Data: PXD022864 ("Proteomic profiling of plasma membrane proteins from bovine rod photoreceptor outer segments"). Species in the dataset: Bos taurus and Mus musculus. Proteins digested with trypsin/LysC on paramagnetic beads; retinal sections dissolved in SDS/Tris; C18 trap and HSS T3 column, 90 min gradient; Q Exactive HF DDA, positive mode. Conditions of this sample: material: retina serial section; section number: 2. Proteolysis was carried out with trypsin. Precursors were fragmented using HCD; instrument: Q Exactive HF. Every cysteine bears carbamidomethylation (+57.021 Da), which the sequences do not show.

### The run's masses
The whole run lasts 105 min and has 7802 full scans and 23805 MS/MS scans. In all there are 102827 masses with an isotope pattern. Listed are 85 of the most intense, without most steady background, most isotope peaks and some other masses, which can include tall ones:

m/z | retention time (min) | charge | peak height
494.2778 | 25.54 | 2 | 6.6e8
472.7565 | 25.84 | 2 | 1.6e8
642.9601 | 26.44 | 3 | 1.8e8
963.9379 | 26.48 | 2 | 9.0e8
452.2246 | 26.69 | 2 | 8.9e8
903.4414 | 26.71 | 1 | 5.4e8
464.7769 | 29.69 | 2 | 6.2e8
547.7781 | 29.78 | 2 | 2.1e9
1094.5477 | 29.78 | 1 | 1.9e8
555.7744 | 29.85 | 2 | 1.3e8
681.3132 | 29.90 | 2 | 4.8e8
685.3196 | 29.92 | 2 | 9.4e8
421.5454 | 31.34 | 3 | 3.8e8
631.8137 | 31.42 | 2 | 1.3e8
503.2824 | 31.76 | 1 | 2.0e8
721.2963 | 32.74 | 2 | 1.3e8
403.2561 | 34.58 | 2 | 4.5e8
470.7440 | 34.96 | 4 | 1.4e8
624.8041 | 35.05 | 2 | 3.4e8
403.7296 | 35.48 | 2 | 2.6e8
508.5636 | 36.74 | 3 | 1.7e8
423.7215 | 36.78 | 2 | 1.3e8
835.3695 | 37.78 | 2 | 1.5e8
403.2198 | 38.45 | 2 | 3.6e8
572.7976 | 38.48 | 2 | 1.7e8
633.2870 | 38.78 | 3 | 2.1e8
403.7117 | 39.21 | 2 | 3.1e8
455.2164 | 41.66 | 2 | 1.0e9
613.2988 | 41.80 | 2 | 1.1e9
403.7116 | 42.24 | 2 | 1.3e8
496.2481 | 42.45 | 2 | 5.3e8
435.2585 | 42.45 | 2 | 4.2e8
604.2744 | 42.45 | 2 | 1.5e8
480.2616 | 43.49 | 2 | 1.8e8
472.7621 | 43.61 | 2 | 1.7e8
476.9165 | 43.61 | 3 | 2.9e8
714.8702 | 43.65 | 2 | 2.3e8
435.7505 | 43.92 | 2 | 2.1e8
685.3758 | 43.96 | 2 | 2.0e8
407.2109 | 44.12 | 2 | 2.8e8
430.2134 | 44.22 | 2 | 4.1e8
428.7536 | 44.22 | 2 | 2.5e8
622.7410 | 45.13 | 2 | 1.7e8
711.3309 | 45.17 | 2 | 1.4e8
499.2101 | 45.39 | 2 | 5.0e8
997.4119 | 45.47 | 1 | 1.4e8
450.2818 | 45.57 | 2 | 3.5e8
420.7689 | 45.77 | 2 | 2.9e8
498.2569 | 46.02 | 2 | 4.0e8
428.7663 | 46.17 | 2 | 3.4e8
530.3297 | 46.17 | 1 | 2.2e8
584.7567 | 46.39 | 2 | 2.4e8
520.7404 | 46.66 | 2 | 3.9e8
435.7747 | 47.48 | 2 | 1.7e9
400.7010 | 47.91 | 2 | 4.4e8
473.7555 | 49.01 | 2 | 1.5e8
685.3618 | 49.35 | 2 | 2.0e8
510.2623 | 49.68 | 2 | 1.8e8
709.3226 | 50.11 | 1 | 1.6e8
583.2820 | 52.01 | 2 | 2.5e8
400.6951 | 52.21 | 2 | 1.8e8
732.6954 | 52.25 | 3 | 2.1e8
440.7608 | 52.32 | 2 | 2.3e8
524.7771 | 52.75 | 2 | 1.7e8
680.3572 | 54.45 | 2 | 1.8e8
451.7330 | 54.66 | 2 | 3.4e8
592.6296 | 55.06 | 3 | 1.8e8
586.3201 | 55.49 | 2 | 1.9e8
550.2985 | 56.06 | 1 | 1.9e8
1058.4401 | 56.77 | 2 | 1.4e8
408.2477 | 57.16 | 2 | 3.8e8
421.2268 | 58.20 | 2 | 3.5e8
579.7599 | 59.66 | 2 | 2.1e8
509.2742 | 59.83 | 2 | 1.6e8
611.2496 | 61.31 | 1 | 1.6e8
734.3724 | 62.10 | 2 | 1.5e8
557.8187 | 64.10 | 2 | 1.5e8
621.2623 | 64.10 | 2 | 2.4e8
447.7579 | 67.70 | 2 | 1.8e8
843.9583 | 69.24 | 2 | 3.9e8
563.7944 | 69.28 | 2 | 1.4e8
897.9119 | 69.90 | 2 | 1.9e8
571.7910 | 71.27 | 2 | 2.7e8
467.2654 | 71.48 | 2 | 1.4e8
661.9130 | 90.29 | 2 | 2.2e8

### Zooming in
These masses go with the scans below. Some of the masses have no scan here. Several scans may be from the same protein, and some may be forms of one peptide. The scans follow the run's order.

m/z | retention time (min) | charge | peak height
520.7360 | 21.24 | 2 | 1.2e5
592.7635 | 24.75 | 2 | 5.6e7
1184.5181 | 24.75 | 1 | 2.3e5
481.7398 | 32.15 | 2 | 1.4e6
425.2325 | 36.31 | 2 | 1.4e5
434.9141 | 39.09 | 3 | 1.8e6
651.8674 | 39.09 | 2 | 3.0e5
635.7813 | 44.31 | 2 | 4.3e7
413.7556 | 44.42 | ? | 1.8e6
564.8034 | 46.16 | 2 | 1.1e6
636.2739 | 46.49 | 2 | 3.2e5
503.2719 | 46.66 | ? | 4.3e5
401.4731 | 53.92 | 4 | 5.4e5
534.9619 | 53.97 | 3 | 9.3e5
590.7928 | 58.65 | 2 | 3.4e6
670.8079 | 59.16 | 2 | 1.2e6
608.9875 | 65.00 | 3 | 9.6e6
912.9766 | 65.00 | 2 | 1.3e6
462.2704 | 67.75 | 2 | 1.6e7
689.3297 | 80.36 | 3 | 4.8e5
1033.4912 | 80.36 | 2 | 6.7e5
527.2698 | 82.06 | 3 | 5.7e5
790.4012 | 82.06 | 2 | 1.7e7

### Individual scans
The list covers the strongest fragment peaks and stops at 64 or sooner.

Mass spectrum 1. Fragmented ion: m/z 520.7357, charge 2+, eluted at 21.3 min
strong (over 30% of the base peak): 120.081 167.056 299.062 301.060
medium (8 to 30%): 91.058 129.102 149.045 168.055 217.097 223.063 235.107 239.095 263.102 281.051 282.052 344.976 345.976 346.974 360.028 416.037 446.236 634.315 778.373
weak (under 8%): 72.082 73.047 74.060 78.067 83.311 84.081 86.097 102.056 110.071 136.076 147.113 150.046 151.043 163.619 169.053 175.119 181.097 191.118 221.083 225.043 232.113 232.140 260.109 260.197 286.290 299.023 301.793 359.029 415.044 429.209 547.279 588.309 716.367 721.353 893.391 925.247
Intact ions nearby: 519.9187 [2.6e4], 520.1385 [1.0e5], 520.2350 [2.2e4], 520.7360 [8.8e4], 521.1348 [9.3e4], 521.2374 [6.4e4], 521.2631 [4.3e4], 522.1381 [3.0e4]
Possible identities:
1. FDGSSTPSSR: very strong
From: Rhodopsin kinase GRK1 (Grk1, Q9WVL4)
Ions assigned: 175.12 -> y1 +R; 446.24 -> y4 +PSS; 547.28 -> y5 +T; 634.32 -> y6 +S; 721.35 -> y7 +S; 778.37 -> y8 +G; 893.39 -> y9 +D; 263.10 -> b2 +FD; 429.21 -> y4-NH3; 235.11 -> a2; 74.06 -> imm(T); 120.08 -> imm(F)

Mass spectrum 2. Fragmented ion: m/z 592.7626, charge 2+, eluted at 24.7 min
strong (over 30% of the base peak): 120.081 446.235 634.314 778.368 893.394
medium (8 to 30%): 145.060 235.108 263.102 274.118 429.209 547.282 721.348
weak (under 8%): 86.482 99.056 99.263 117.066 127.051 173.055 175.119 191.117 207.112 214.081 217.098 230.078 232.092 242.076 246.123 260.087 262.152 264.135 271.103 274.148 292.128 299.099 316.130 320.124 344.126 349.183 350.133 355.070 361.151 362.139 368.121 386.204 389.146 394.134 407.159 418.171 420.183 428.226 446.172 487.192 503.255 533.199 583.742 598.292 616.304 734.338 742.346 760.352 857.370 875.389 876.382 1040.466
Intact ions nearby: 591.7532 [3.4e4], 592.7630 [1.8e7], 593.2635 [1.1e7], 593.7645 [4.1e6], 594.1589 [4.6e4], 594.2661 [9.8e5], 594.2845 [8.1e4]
Relative to scan 1, the neutral mass is about 144.05 Da heavier. The peaks in common include scan 1's y1, y4, y5, y6, y7, y8 and y9. Moved by the same mass: that scan's b2 to 407.16 (b4 here).
Possible identities:
1. GSFDGSSTPSSR: very strong
From: Rhodopsin kinase GRK1 (Grk1, Q9WVL4)
Ions assigned: 175.12 -> y1 +R; 262.15 -> y2 +S; 349.18 -> y3 +S; 446.24 -> y4 +P; 547.28 -> y5 +T; 634.31 -> y6 +S; 721.35 -> y7 +S; 778.37 -> y8 +G; 893.39 -> y9 +D; 1040.47 -> y10 +F; 145.06 -> b2 +GS; 292.13 -> b3 +F; 407.16 -> b4 +D; 428.23 -> y4-H2O; 429.21 -> y4-NH3; 616.30 -> y6-H2O; 760.35 -> y8-H2O; 875.39 -> y9-H2O; 127.05 -> b2-H2O; 274.12 -> b3-H2O; 389.15 -> b4-H2O; 446.17 -> b5-H2O; 533.20 -> b6-H2O; 117.07 -> a2; 264.14 -> a3; 173.06 -> int. DG; 207.11 -> int. SF-CO; 214.08 -> int. GSS-H2O; 217.10 -> int. SF-H2O; 232.09 -> int. GSS; 235.11 -> int. SF; 242.08 -> int. DGS-H2O; 260.09 -> int. DGS; 263.10 -> int. FD; 320.12 -> int. FDG; 350.13 -> int. SFD; 120.08 -> imm(F)

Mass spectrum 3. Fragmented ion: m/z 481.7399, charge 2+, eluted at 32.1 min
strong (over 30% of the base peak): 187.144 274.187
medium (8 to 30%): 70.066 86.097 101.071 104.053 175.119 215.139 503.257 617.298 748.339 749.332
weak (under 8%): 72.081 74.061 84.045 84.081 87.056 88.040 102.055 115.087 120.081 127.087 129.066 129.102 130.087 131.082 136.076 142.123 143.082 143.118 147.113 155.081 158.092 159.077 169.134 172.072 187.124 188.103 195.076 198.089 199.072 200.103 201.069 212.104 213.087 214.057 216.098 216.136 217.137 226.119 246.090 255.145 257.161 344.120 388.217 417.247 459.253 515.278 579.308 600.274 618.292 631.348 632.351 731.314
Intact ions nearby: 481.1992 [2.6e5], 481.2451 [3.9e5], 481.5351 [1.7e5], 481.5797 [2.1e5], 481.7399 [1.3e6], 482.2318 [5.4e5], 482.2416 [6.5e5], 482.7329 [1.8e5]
Possible identities:
1. TIMNGGDVR: very strong
From: Rhodopsin kinase GRK1 (Grk1, Q9WVL4)
Ions assigned: 175.12 -> y1 +R; 274.19 -> y2 +V; 503.26 -> y5 +GGD; 617.30 -> y6 +N; 748.34 -> y7 +M; 215.14 -> b2 +TI; 158.09 -> y1-NH3; 257.16 -> y2-NH3; 600.27 -> y6-NH3; 731.31 -> y7-NH3; 74.06 -> a1; 187.14 -> a2; 172.07 -> int. NG; 246.09 -> int. MN; 344.12 -> int. NGGD; 72.08 -> imm(V); 86.10 -> imm(L/I); 87.06 -> imm(N); 88.04 -> imm(D); 104.05 -> imm(M)

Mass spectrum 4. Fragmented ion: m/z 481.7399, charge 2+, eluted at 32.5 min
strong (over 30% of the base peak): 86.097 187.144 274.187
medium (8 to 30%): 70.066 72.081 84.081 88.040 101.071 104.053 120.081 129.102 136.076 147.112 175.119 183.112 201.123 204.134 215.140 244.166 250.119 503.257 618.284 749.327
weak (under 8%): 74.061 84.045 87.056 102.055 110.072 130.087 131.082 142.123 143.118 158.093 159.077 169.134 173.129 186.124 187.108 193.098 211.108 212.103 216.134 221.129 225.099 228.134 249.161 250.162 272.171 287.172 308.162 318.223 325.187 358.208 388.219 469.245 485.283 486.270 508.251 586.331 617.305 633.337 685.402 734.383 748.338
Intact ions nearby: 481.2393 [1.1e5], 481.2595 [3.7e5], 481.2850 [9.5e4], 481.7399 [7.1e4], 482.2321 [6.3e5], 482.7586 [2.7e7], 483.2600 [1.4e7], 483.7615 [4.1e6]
Same precursor as scan 3 and at about the same time. The peaks in common include that scan's b2, y1, y2, y5, y6 and y7.
Possible identities:
1. TIMNGGDVR: very strong
From: Rhodopsin kinase GRK1 (Grk1, Q9WVL4)
Ions assigned: 175.12 -> y1 +R; 274.19 -> y2 +V; 503.26 -> y5 +GGD; 617.31 -> y6 +N; 748.34 -> y7 +M; 215.14 -> b2 +TI; 158.09 -> y1-NH3; 74.06 -> a1; 187.14 -> a2; 72.08 -> imm(V); 86.10 -> imm(L/I); 87.06 -> imm(N); 88.04 -> imm(D); 104.05 -> imm(M)

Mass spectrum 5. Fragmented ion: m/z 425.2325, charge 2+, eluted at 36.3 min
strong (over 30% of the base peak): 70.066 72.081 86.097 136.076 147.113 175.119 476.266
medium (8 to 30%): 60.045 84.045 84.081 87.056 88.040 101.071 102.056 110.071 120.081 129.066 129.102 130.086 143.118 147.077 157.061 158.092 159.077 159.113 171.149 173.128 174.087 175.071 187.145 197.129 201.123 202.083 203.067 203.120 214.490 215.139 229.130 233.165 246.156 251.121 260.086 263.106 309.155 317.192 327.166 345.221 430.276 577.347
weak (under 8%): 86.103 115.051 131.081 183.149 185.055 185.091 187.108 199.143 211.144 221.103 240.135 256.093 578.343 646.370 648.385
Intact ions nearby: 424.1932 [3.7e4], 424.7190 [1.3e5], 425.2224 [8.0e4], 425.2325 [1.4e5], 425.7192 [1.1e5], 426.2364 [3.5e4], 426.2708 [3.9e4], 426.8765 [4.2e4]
Possible identities:
1. NSAFIAAR: very strong
From: Rhodopsin kinase GRK1 (Grk1, Q9WVL4)
Ions assigned: 175.12 -> y1 +R; 246.16 -> y2 +A; 317.19 -> y3 +A; 430.28 -> y4 +I; 577.35 -> y5 +F; 648.39 -> y6 +A; 202.08 -> b2 +NS; 158.09 -> y1-NH3; 229.13 -> y2-NH3; 185.06 -> b2-NH3; 256.09 -> b3-NH3; 87.06 -> a1; 174.09 -> a2; 60.05 -> imm(S); 86.10 -> imm(L/I); 120.08 -> imm(F)

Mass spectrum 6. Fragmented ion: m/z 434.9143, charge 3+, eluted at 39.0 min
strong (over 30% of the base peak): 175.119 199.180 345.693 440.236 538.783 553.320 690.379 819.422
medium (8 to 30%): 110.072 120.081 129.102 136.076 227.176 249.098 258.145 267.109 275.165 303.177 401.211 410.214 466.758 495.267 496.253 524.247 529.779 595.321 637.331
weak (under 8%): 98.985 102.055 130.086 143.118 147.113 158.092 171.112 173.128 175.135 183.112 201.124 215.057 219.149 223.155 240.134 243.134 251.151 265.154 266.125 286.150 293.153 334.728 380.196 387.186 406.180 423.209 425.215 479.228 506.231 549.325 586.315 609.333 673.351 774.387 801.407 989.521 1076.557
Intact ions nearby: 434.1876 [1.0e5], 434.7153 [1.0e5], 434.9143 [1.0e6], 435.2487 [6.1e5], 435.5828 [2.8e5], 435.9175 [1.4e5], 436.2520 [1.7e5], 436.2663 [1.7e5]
Possible identities:
1. IISGLEHLHQR: very strong
From: Rhodopsin kinase GRK1 (Grk1, Q9WVL4)
Ions assigned: 175.12 -> y1 +R; 303.18 -> y2 +Q; 440.24 -> y3 +H; 553.32 -> y4 +L; 690.38 -> y5 +H; 345.69 -> y5 2+; 819.42 -> y6 +E; 410.21 -> y6 2+; 466.76 -> y7 2+ +L; 989.52 -> y8 +G; 495.27 -> y8 2+; 1076.56 -> y9 +S; 538.78 -> y9 2+; 595.32 -> y10 2+ +I; 227.18 -> b2 +II; 158.09 -> y1-NH3; 286.15 -> y2-NH3; 423.21 -> y3-NH3; 673.35 -> y5-NH3; 801.41 -> y6-H2O; 401.21 -> y6-H2O 2+; 529.78 -> y9-H2O 2+; 586.32 -> y10-H2O 2+; 199.18 -> a2; 143.12 -> int. GL-CO; 171.11 -> int. GL; 173.13 -> int. IS-CO; 183.11 -> int. IS-H2O; 201.12 -> int. IS; 223.16 -> int. HL-CO; 240.13 -> int. ISG-H2O; 243.13 -> int. LE; 249.10 -> int. EH-H2O; 251.15 -> int. HL; 258.15 -> int. ISG; 266.13 -> int. HQ; 267.11 -> int. EH; 380.20 -> int. LEH; 387.19 -> int. SGLE; 102.06 -> imm(E); 110.07 -> imm(H)

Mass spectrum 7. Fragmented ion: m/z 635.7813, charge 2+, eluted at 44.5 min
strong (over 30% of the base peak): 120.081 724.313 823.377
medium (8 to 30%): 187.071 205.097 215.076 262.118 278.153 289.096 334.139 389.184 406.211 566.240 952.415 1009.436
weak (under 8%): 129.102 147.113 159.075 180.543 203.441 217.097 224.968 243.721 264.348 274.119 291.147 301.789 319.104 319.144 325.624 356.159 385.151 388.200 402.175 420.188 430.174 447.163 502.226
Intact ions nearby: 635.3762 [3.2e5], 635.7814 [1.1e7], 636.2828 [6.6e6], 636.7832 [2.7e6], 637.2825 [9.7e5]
Possible identities:
1. GGFGEVSACQMK: very strong
From: Rhodopsin kinase GRK1 (Grk1, Q9WVL4)
Ions assigned: 147.11 -> y1 +K; 278.15 -> y2 +M; 406.21 -> y3 +Q; 566.24 -> y4 +C; 724.31 -> y6 +SA; 823.38 -> y7 +V; 952.42 -> y8 +E; 1009.44 -> y9 +G; 262.12 -> b3 +GGF; 319.14 -> b4 +G; 129.10 -> y1-H2O; 388.20 -> y3-H2O; 389.18 -> y3-NH3; 430.17 -> b5-H2O; 159.08 -> int. SA; 187.07 -> int. GE; 205.10 -> int. GF; 289.10 -> int. CQ; 319.10 -> int. SAC; 334.14 -> int. FGE; 447.16 -> int. SACQ; 120.08 -> imm(F)

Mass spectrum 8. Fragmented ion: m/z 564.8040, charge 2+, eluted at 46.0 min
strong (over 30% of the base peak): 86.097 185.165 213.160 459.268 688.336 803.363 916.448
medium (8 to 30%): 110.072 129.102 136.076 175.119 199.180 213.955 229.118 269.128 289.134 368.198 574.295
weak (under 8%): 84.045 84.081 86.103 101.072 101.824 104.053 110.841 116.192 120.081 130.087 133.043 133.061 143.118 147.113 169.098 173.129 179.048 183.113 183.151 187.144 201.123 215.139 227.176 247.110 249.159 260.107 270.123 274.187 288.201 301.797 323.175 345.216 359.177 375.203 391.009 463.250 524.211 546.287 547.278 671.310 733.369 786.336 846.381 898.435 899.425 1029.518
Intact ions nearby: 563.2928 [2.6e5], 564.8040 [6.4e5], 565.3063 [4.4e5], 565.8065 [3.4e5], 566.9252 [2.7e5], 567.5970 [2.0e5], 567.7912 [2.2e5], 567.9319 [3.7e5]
Possible identities:
1. VLLDNDGNIR: very strong
From: Rhodopsin kinase GRK1 (Grk1, Q9WVL4)
Ions assigned: 175.12 -> y1 +R; 288.20 -> y2 +I; 459.27 -> y4 +GN; 574.30 -> y5 +D; 688.34 -> y6 +N; 803.36 -> y7 +D; 916.45 -> y8 +L; 213.16 -> b2 +VL; 671.31 -> y6-NH3; 786.34 -> y7-NH3; 898.44 -> y8-H2O; 899.43 -> y8-NH3; 185.17 -> a2; 199.18 -> int. LL-CO; 201.12 -> int. LD-CO; 227.18 -> int. LL; 229.12 -> int. LD; 86.10 -> imm(L/I)

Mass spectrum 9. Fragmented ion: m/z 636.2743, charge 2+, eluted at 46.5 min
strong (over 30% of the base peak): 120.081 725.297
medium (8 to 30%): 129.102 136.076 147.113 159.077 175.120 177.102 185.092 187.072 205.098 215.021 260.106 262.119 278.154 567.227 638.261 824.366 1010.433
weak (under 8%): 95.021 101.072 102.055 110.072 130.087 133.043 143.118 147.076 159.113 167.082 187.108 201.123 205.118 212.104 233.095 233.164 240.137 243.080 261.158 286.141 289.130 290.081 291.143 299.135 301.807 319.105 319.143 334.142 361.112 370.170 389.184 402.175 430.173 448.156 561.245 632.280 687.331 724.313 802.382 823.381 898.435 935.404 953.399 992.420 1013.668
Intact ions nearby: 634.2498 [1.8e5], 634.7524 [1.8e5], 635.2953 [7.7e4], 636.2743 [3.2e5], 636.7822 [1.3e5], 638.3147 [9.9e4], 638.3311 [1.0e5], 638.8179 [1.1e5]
Against scan 7, the neutral mass is about 0.99 Da heavier. Shared peaks include that scan's b3, b4, y1 and y2. Moved by the same mass: scan 7's y4 to 567.23, y6 to 725.30, y7 to 824.37, y9 to 1010.43.
Possible identities:
1. GGFGEVSACQ[Deamidated]MK: very strong
From: Rhodopsin kinase GRK1 (Grk1, Q9WVL4)
Ions assigned: 147.11 -> y1 +K; 278.15 -> y2 +M; 567.23 -> y4 +CQ[Deamidated]; 638.26 -> y5 +A; 725.30 -> y6 +S; 824.37 -> y7 +V; 1010.43 -> y9 +GE; 262.12 -> b3 +GGF; 319.14 -> b4 +G; 129.10 -> y1-H2O; 130.09 -> y1-NH3; 389.18 -> y3-H2O; 935.40 -> y8-H2O; 992.42 -> y9-H2O; 430.17 -> b5-H2O; 159.08 -> int. SA; 159.11 -> int. VS-CO; 177.10 -> int. GF-CO; 187.07 -> int. GE; 187.11 -> int. VS; 205.10 -> int. GF; 286.14 -> int. GEV; 290.08 -> int. CQ[Deamidated]; 319.11 -> int. SAC; 334.14 -> int. FGE; 102.06 -> imm(E); 120.08 -> imm(F); 133.04 -> imm(C(cam))

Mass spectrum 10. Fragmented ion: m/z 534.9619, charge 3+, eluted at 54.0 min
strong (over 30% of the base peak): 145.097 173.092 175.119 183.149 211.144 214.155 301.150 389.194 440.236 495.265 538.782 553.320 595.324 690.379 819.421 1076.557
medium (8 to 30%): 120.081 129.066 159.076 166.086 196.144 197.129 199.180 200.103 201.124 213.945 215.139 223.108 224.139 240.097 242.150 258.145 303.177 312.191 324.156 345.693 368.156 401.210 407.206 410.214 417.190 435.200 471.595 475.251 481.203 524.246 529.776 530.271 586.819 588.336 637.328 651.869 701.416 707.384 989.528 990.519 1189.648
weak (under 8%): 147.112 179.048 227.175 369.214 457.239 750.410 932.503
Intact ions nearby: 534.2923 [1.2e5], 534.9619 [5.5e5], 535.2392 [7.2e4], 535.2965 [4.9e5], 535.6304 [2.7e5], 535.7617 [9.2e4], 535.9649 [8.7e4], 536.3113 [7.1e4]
Relative to scan 6, the neutral mass is about 300.14 Da heavier. The peaks in common include scan 6's y5 2+, y6, y6 2+, y8, y8 2+, y9, y9 2+ and y10 2+.
Possible identities:
1. TAQIISGLEHLHQR: very strong
From: Rhodopsin kinase GRK1 (Grk1, Q9WVL4)
Ions assigned: 175.12 -> y1 +R; 303.18 -> y2 +Q; 440.24 -> y3 +H; 553.32 -> y4 +L; 690.38 -> y5 +H; 345.69 -> y5 2+; 819.42 -> y6 +E; 410.21 -> y6 2+; 932.50 -> y7 +L; 989.53 -> y8 +G; 495.27 -> y8 2+; 1076.56 -> y9 +S; 538.78 -> y9 2+; 1189.65 -> y10 +I; 595.32 -> y10 2+; 651.87 -> y11 2+ +I; 173.09 -> b2 +TA; 301.15 -> b3 +Q; 401.21 -> y6-H2O 2+; 529.78 -> y9-H2O 2+; 530.27 -> y9-NH3 2+; 707.38 -> y12-NH3 2+; 145.10 -> a2; 199.18 -> int. II-CO; 200.10 -> int. AQ; 201.12 -> int. IS; 214.16 -> int. QI-CO; 227.18 -> int. II; 242.15 -> int. QI; 258.15 -> int. ISG

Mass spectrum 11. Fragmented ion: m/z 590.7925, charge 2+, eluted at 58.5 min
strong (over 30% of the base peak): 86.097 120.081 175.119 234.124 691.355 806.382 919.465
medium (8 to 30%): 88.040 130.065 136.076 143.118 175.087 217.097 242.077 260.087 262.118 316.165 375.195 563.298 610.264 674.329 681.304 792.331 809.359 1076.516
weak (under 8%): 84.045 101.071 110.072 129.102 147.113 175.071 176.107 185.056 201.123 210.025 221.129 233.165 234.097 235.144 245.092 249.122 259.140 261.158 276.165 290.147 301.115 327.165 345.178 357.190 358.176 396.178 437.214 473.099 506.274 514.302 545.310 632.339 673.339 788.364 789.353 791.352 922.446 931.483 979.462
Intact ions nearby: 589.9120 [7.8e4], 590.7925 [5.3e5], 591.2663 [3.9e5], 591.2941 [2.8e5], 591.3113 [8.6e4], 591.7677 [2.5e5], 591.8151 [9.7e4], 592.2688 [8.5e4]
Possible identities:
1. NFLDQGMVTR: very strong
From: Rhodopsin kinase GRK1 (Grk1, Q9WVL4)
Ions assigned: 175.12 -> y1 +R; 276.17 -> y2 +T; 506.27 -> y4 +MV; 563.30 -> y5 +G; 691.36 -> y6 +Q; 806.38 -> y7 +D; 919.47 -> y8 +L; 262.12 -> b2 +NF; 259.14 -> y2-NH3; 673.34 -> y6-H2O; 674.33 -> y6-NH3; 788.36 -> y7-H2O; 789.35 -> y7-NH3; 245.09 -> b2-NH3; 357.19 -> b3-H2O; 358.18 -> b3-NH3; 234.12 -> a2; 201.12 -> int. VT; 233.17 -> int. FL-CO; 261.16 -> int. FL; 301.12 -> int. DQG; 84.05 -> imm(Q-NH3); 86.10 -> imm(L/I); 88.04 -> imm(D); 101.07 -> imm(Q); 120.08 -> imm(F)

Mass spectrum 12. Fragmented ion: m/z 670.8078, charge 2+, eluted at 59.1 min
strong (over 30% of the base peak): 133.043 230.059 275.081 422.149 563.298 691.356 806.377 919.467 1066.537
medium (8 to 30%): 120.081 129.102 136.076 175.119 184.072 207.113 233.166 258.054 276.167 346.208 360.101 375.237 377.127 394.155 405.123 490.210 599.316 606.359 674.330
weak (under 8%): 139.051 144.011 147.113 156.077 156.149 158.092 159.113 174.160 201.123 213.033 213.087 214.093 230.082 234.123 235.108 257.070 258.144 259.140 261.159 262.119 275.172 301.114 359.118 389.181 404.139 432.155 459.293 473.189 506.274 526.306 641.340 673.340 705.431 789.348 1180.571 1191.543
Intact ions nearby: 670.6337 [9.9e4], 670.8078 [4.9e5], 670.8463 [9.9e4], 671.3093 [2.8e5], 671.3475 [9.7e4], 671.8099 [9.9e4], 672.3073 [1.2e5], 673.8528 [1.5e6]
Relative to scan 11, the neutral mass is about 160.03 Da heavier. Recurring here: scan 11's y1, y2, y4, y5, y6, y7 and y8. Moved by the same mass: scan 11's b2 to 422.15 (b3 here).
Possible identities:
1. CNFLDQGMVTR: very strong
From: Rhodopsin kinase GRK1 (Grk1, Q9WVL4)
Ions assigned: 175.12 -> y1 +R; 276.17 -> y2 +T; 375.24 -> y3 +V; 506.27 -> y4 +M; 563.30 -> y5 +G; 691.36 -> y6 +Q; 806.38 -> y7 +D; 919.47 -> y8 +L; 1066.54 -> y9 +F; 1180.57 -> y10 +N; 275.08 -> b2 +CN; 422.15 -> b3 +F; 158.09 -> y1-NH3; 259.14 -> y2-NH3; 673.34 -> y6-H2O; 674.33 -> y6-NH3; 789.35 -> y7-NH3; 257.07 -> b2-H2O; 258.05 -> b2-NH3; 404.14 -> b3-H2O; 405.12 -> b3-NH3; 133.04 -> a1; 394.16 -> a3; 201.12 -> int. VT; 233.17 -> int. FL-CO; 234.12 -> int. NF-CO; 261.16 -> int. FL; 262.12 -> int. NF; 301.11 -> int. DQG; 432.16 -> int. DQGM; 120.08 -> imm(F)

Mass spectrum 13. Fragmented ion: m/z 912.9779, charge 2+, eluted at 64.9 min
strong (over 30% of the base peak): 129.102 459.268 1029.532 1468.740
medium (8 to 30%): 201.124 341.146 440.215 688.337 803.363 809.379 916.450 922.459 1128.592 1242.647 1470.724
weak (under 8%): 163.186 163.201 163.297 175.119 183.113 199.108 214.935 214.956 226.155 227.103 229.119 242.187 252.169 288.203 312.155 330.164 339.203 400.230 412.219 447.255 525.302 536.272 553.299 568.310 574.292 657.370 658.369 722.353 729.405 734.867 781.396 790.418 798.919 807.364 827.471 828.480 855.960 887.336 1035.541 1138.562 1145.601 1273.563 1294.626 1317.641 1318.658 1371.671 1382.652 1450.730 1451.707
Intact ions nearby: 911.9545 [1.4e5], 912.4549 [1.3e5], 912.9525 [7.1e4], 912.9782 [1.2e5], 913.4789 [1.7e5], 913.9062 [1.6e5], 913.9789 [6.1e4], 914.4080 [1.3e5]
Compared with scan 8, the neutral mass is about 696.35 Da heavier. Recurring here: that scan's y1, y2, y4, y5, y6, y7 and y8.
Possible identities:
1. DLKPENVLLDNDGNIR: very strong
From: Rhodopsin kinase GRK1 (Grk1, Q9WVL4)
Ions assigned: 175.12 -> y1 +R; 288.20 -> y2 +I; 459.27 -> y4 +GN; 574.29 -> y5 +D; 688.34 -> y6 +N; 803.36 -> y7 +D; 916.45 -> y8 +L; 1029.53 -> y9 +L; 1128.59 -> y10 +V; 1242.65 -> y11 +N; 1468.74 -> y13 +PE; 734.87 -> y13 2+; 798.92 -> y14 2+ +K; 229.12 -> b2 +DL; 1450.73 -> y13-H2O; 1451.71 -> y13-NH3; 339.20 -> b3-H2O; 201.12 -> a2; 199.11 -> int. PE-CO; 226.16 -> int. KP; 227.10 -> int. PE; 242.19 -> int. LK; 341.15 -> int. PEN; 440.22 -> int. PENV; 553.30 -> int. PENVL

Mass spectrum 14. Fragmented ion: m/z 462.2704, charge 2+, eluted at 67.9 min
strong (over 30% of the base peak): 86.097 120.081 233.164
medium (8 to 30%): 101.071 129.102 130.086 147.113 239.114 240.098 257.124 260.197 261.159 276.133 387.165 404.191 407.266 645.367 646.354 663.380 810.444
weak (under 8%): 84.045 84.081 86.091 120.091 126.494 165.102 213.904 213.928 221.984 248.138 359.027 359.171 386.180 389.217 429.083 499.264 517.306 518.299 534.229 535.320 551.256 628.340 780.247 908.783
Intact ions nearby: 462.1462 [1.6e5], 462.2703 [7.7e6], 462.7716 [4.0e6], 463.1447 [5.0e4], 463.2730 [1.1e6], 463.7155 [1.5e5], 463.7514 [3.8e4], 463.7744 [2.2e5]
Possible identities:
1. LFQQFLK: very strong
From: Rhodopsin kinase GRK1 (Grk1, Q9WVL4)
Ions assigned: 147.11 -> y1 +K; 260.20 -> y2 +L; 407.27 -> y3 +F; 535.32 -> y4 +Q; 663.38 -> y5 +Q; 810.44 -> y6 +F; 261.16 -> b2 +LF; 389.22 -> b3 +Q; 129.10 -> y1-H2O; 130.09 -> y1-NH3; 518.30 -> y4-NH3; 646.35 -> y5-NH3; 499.26 -> b4-H2O; 233.16 -> a2; 248.14 -> int. FQ-CO; 257.12 -> int. QQ; 276.13 -> int. FQ; 404.19 -> int. FQQ; 551.26 -> int. FQQF; 84.05 -> imm(Q-NH3); 84.08 -> imm(K-NH3); 86.10 -> imm(L/I); 101.07 -> imm(Q); 120.08 -> imm(F)

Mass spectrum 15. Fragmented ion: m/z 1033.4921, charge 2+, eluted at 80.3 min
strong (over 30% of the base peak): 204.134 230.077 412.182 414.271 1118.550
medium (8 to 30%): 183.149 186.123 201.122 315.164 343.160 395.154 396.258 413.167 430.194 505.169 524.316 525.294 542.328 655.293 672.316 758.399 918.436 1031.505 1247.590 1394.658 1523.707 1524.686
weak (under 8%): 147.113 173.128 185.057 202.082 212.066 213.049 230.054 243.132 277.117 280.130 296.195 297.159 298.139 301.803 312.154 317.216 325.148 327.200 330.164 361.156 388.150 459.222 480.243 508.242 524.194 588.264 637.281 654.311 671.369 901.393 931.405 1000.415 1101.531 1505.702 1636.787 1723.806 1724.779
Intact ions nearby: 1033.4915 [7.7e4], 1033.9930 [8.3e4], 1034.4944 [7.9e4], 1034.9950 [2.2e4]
Possible identities:
1. DNLSLEFESLCSEQPIGK: very strong
From: Rhodopsin kinase GRK1 (Grk1, Q9WVL4)
Ions assigned: 147.11 -> y1 +K; 204.13 -> y2 +G; 317.22 -> y3 +I; 414.27 -> y4 +P; 542.33 -> y5 +Q; 671.37 -> y6 +E; 758.40 -> y7 +S; 918.44 -> y8 +C; 1031.51 -> y9 +L; 1118.55 -> y10 +S; 1247.59 -> y11 +E; 1394.66 -> y12 +F; 1523.71 -> y13 +E; 1636.79 -> y14 +L; 1723.81 -> y15 +S; 230.08 -> b2 +DN; 343.16 -> b3 +L; 430.19 -> b4 +S; 672.32 -> b6 +LE; 186.12 -> y2-H2O; 396.26 -> y4-H2O; 525.29 -> y5-NH3; 901.39 -> y8-NH3; 1101.53 -> y10-NH3; 1505.70 -> y13-H2O; 212.07 -> b2-H2O; 213.05 -> b2-NH3; 325.15 -> b3-H2O; 412.18 -> b4-H2O; 413.17 -> b4-NH3; 654.31 -> b6-H2O; 655.29 -> b6-NH3; 931.41 -> b8-NH3; 202.08 -> a2; 315.16 -> a3; 173.13 -> int. LS-CO; 201.12 -> int. LS; 243.13 -> int. LE; 277.12 -> int. EF; 312.15 -> int. SLE-H2O; 330.16 -> int. SLE; 361.16 -> int. SLC; 505.17 -> int. CSEQ

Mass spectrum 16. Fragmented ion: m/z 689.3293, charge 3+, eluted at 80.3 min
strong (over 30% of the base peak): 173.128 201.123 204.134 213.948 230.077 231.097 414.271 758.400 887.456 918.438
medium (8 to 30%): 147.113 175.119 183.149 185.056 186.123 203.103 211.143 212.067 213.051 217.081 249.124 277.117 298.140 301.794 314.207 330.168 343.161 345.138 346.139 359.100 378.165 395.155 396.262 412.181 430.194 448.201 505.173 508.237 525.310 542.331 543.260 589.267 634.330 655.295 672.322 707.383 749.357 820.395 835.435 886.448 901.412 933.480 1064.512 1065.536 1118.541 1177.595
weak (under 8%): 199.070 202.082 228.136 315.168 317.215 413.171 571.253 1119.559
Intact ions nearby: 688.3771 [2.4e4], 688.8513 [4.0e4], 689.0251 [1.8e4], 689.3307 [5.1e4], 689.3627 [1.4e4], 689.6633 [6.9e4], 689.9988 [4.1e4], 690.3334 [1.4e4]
Same neutral mass as scan 15, at another charge and at about the same time. Recurring here: scan 15's y1, y2, y3, y4, y5, y7, y8 and y10.
Possible identities:
1. DNLSLEFESLCSEQPIGK: very strong
From: Rhodopsin kinase GRK1 (Grk1, Q9WVL4)
Ions assigned: 147.11 -> y1 +K; 204.13 -> y2 +G; 317.22 -> y3 +I; 414.27 -> y4 +P; 542.33 -> y5 +Q; 758.40 -> y7 +SE; 918.44 -> y8 +C; 1118.54 -> y10 +SL; 230.08 -> b2 +DN; 343.16 -> b3 +L; 430.19 -> b4 +S; 672.32 -> b6 +LE; 186.12 -> y2-H2O; 396.26 -> y4-H2O; 525.31 -> y5-NH3; 901.41 -> y8-NH3; 212.07 -> b2-H2O; 213.05 -> b2-NH3; 412.18 -> b4-H2O; 413.17 -> b4-NH3; 655.30 -> b6-NH3; 202.08 -> a2; 315.17 -> a3; 173.13 -> int. LS-CO; 183.15 -> int. PI-CO; 199.07 -> int. ES-H2O; 201.12 -> int. LS; 211.14 -> int. PI; 217.08 -> int. ES; 228.14 -> int. NL; 249.12 -> int. EF-CO; 277.12 -> int. EF; 314.21 -> int. LSL; 330.17 -> int. SLE; 345.14 -> int. SEQ; 505.17 -> int. CSEQ

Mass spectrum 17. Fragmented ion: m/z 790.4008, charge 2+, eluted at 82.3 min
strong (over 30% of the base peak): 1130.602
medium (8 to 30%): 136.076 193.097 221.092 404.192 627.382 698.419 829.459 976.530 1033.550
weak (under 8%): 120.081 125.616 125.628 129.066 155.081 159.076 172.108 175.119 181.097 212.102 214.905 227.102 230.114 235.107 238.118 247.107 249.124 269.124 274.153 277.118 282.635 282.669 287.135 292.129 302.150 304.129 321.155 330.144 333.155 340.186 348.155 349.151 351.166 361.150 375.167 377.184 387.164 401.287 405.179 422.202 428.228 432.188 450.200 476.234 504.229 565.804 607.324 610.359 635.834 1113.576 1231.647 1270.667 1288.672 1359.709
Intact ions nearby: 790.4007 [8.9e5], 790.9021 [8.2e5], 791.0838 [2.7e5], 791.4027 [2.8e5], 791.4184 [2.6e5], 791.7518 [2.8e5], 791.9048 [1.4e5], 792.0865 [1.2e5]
Possible identities:
1. GYAGTPGFMAPELLR: very strong
From: Rhodopsin kinase GRK1 (Grk1, Q9WVL4)
Ions assigned: 175.12 -> y1 +R; 401.29 -> y3 +LL; 627.38 -> y5 +PE; 698.42 -> y6 +A; 829.46 -> y7 +M; 976.53 -> y8 +F; 1033.55 -> y9 +G; 1130.60 -> y10 +P; 565.80 -> y10 2+; 1231.65 -> y11 +T; 1288.67 -> y12 +G; 1359.71 -> y13 +A; 221.09 -> b2 +GY; 292.13 -> b3 +A; 349.15 -> b4 +G; 450.20 -> b5 +T; 610.36 -> y5-NH3; 1113.58 -> y10-NH3; 607.32 -> y11-H2O 2+; 1270.67 -> y12-H2O; 635.83 -> y12-H2O 2+; 432.19 -> b5-H2O; 193.10 -> a2; 321.16 -> a4; 422.20 -> a5; 129.07 -> int. AG; 155.08 -> int. PG; 159.08 -> int. GT; 212.10 -> int. AGT-H2O; 227.10 -> int. PE; 230.11 -> int. AGT; 235.11 -> int. YA; 302.15 -> int. PGF; 340.19 -> int. PEL; 504.23 -> int. PGFMA; 120.08 -> imm(F); 136.08 -> imm(Y)

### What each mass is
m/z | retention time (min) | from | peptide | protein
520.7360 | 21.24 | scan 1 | FDGSSTPSSR | Grk1
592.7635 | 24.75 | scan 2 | GSFDGSSTPSSR | Grk1
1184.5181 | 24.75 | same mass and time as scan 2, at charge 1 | GSFDGSSTPSSR | Grk1
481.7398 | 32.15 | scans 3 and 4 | TIMNGGDVR | Grk1
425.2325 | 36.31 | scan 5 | NSAFIAAR | Grk1
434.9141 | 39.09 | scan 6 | IISGLEHLHQR | Grk1
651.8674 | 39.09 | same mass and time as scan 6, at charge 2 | IISGLEHLHQR | Grk1
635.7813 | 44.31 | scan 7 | GGFGEVSACQMK | Grk1
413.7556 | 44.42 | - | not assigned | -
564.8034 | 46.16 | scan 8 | VLLDNDGNIR | Grk1
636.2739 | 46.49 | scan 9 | GGFGEVSACQ[Deamidated]MK | Grk1
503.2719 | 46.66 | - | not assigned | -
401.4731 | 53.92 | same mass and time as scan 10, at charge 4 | TAQIISGLEHLHQR | Grk1
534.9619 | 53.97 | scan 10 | TAQIISGLEHLHQR | Grk1
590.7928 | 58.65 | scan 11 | NFLDQGMVTR | Grk1
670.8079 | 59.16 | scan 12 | CNFLDQGMVTR | Grk1
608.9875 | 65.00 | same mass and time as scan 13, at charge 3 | DLKPENVLLDNDGNIR | Grk1
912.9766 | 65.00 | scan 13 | DLKPENVLLDNDGNIR | Grk1
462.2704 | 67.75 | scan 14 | LFQQFLK | Grk1
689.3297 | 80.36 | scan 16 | DNLSLEFESLCSEQPIGK | Grk1
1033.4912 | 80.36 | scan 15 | DNLSLEFESLCSEQPIGK | Grk1
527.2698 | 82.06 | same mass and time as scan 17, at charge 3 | GYAGTPGFMAPELLR | Grk1
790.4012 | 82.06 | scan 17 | GYAGTPGFMAPELLR | Grk1

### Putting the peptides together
- Scans 1, 2, 3, 4, 5, 6, 7, 8, 9, 10, 11, 12, 13, 14, 15, 16 and 17: 14 peptides of Rhodopsin kinase GRK1 (Grk1, Q9WVL4). These scans cover residues 12-31, 52-69, 71-77, 123-133, 199-210, 268-276, 298-311, 317-332 and 351-365 of its 564 residues.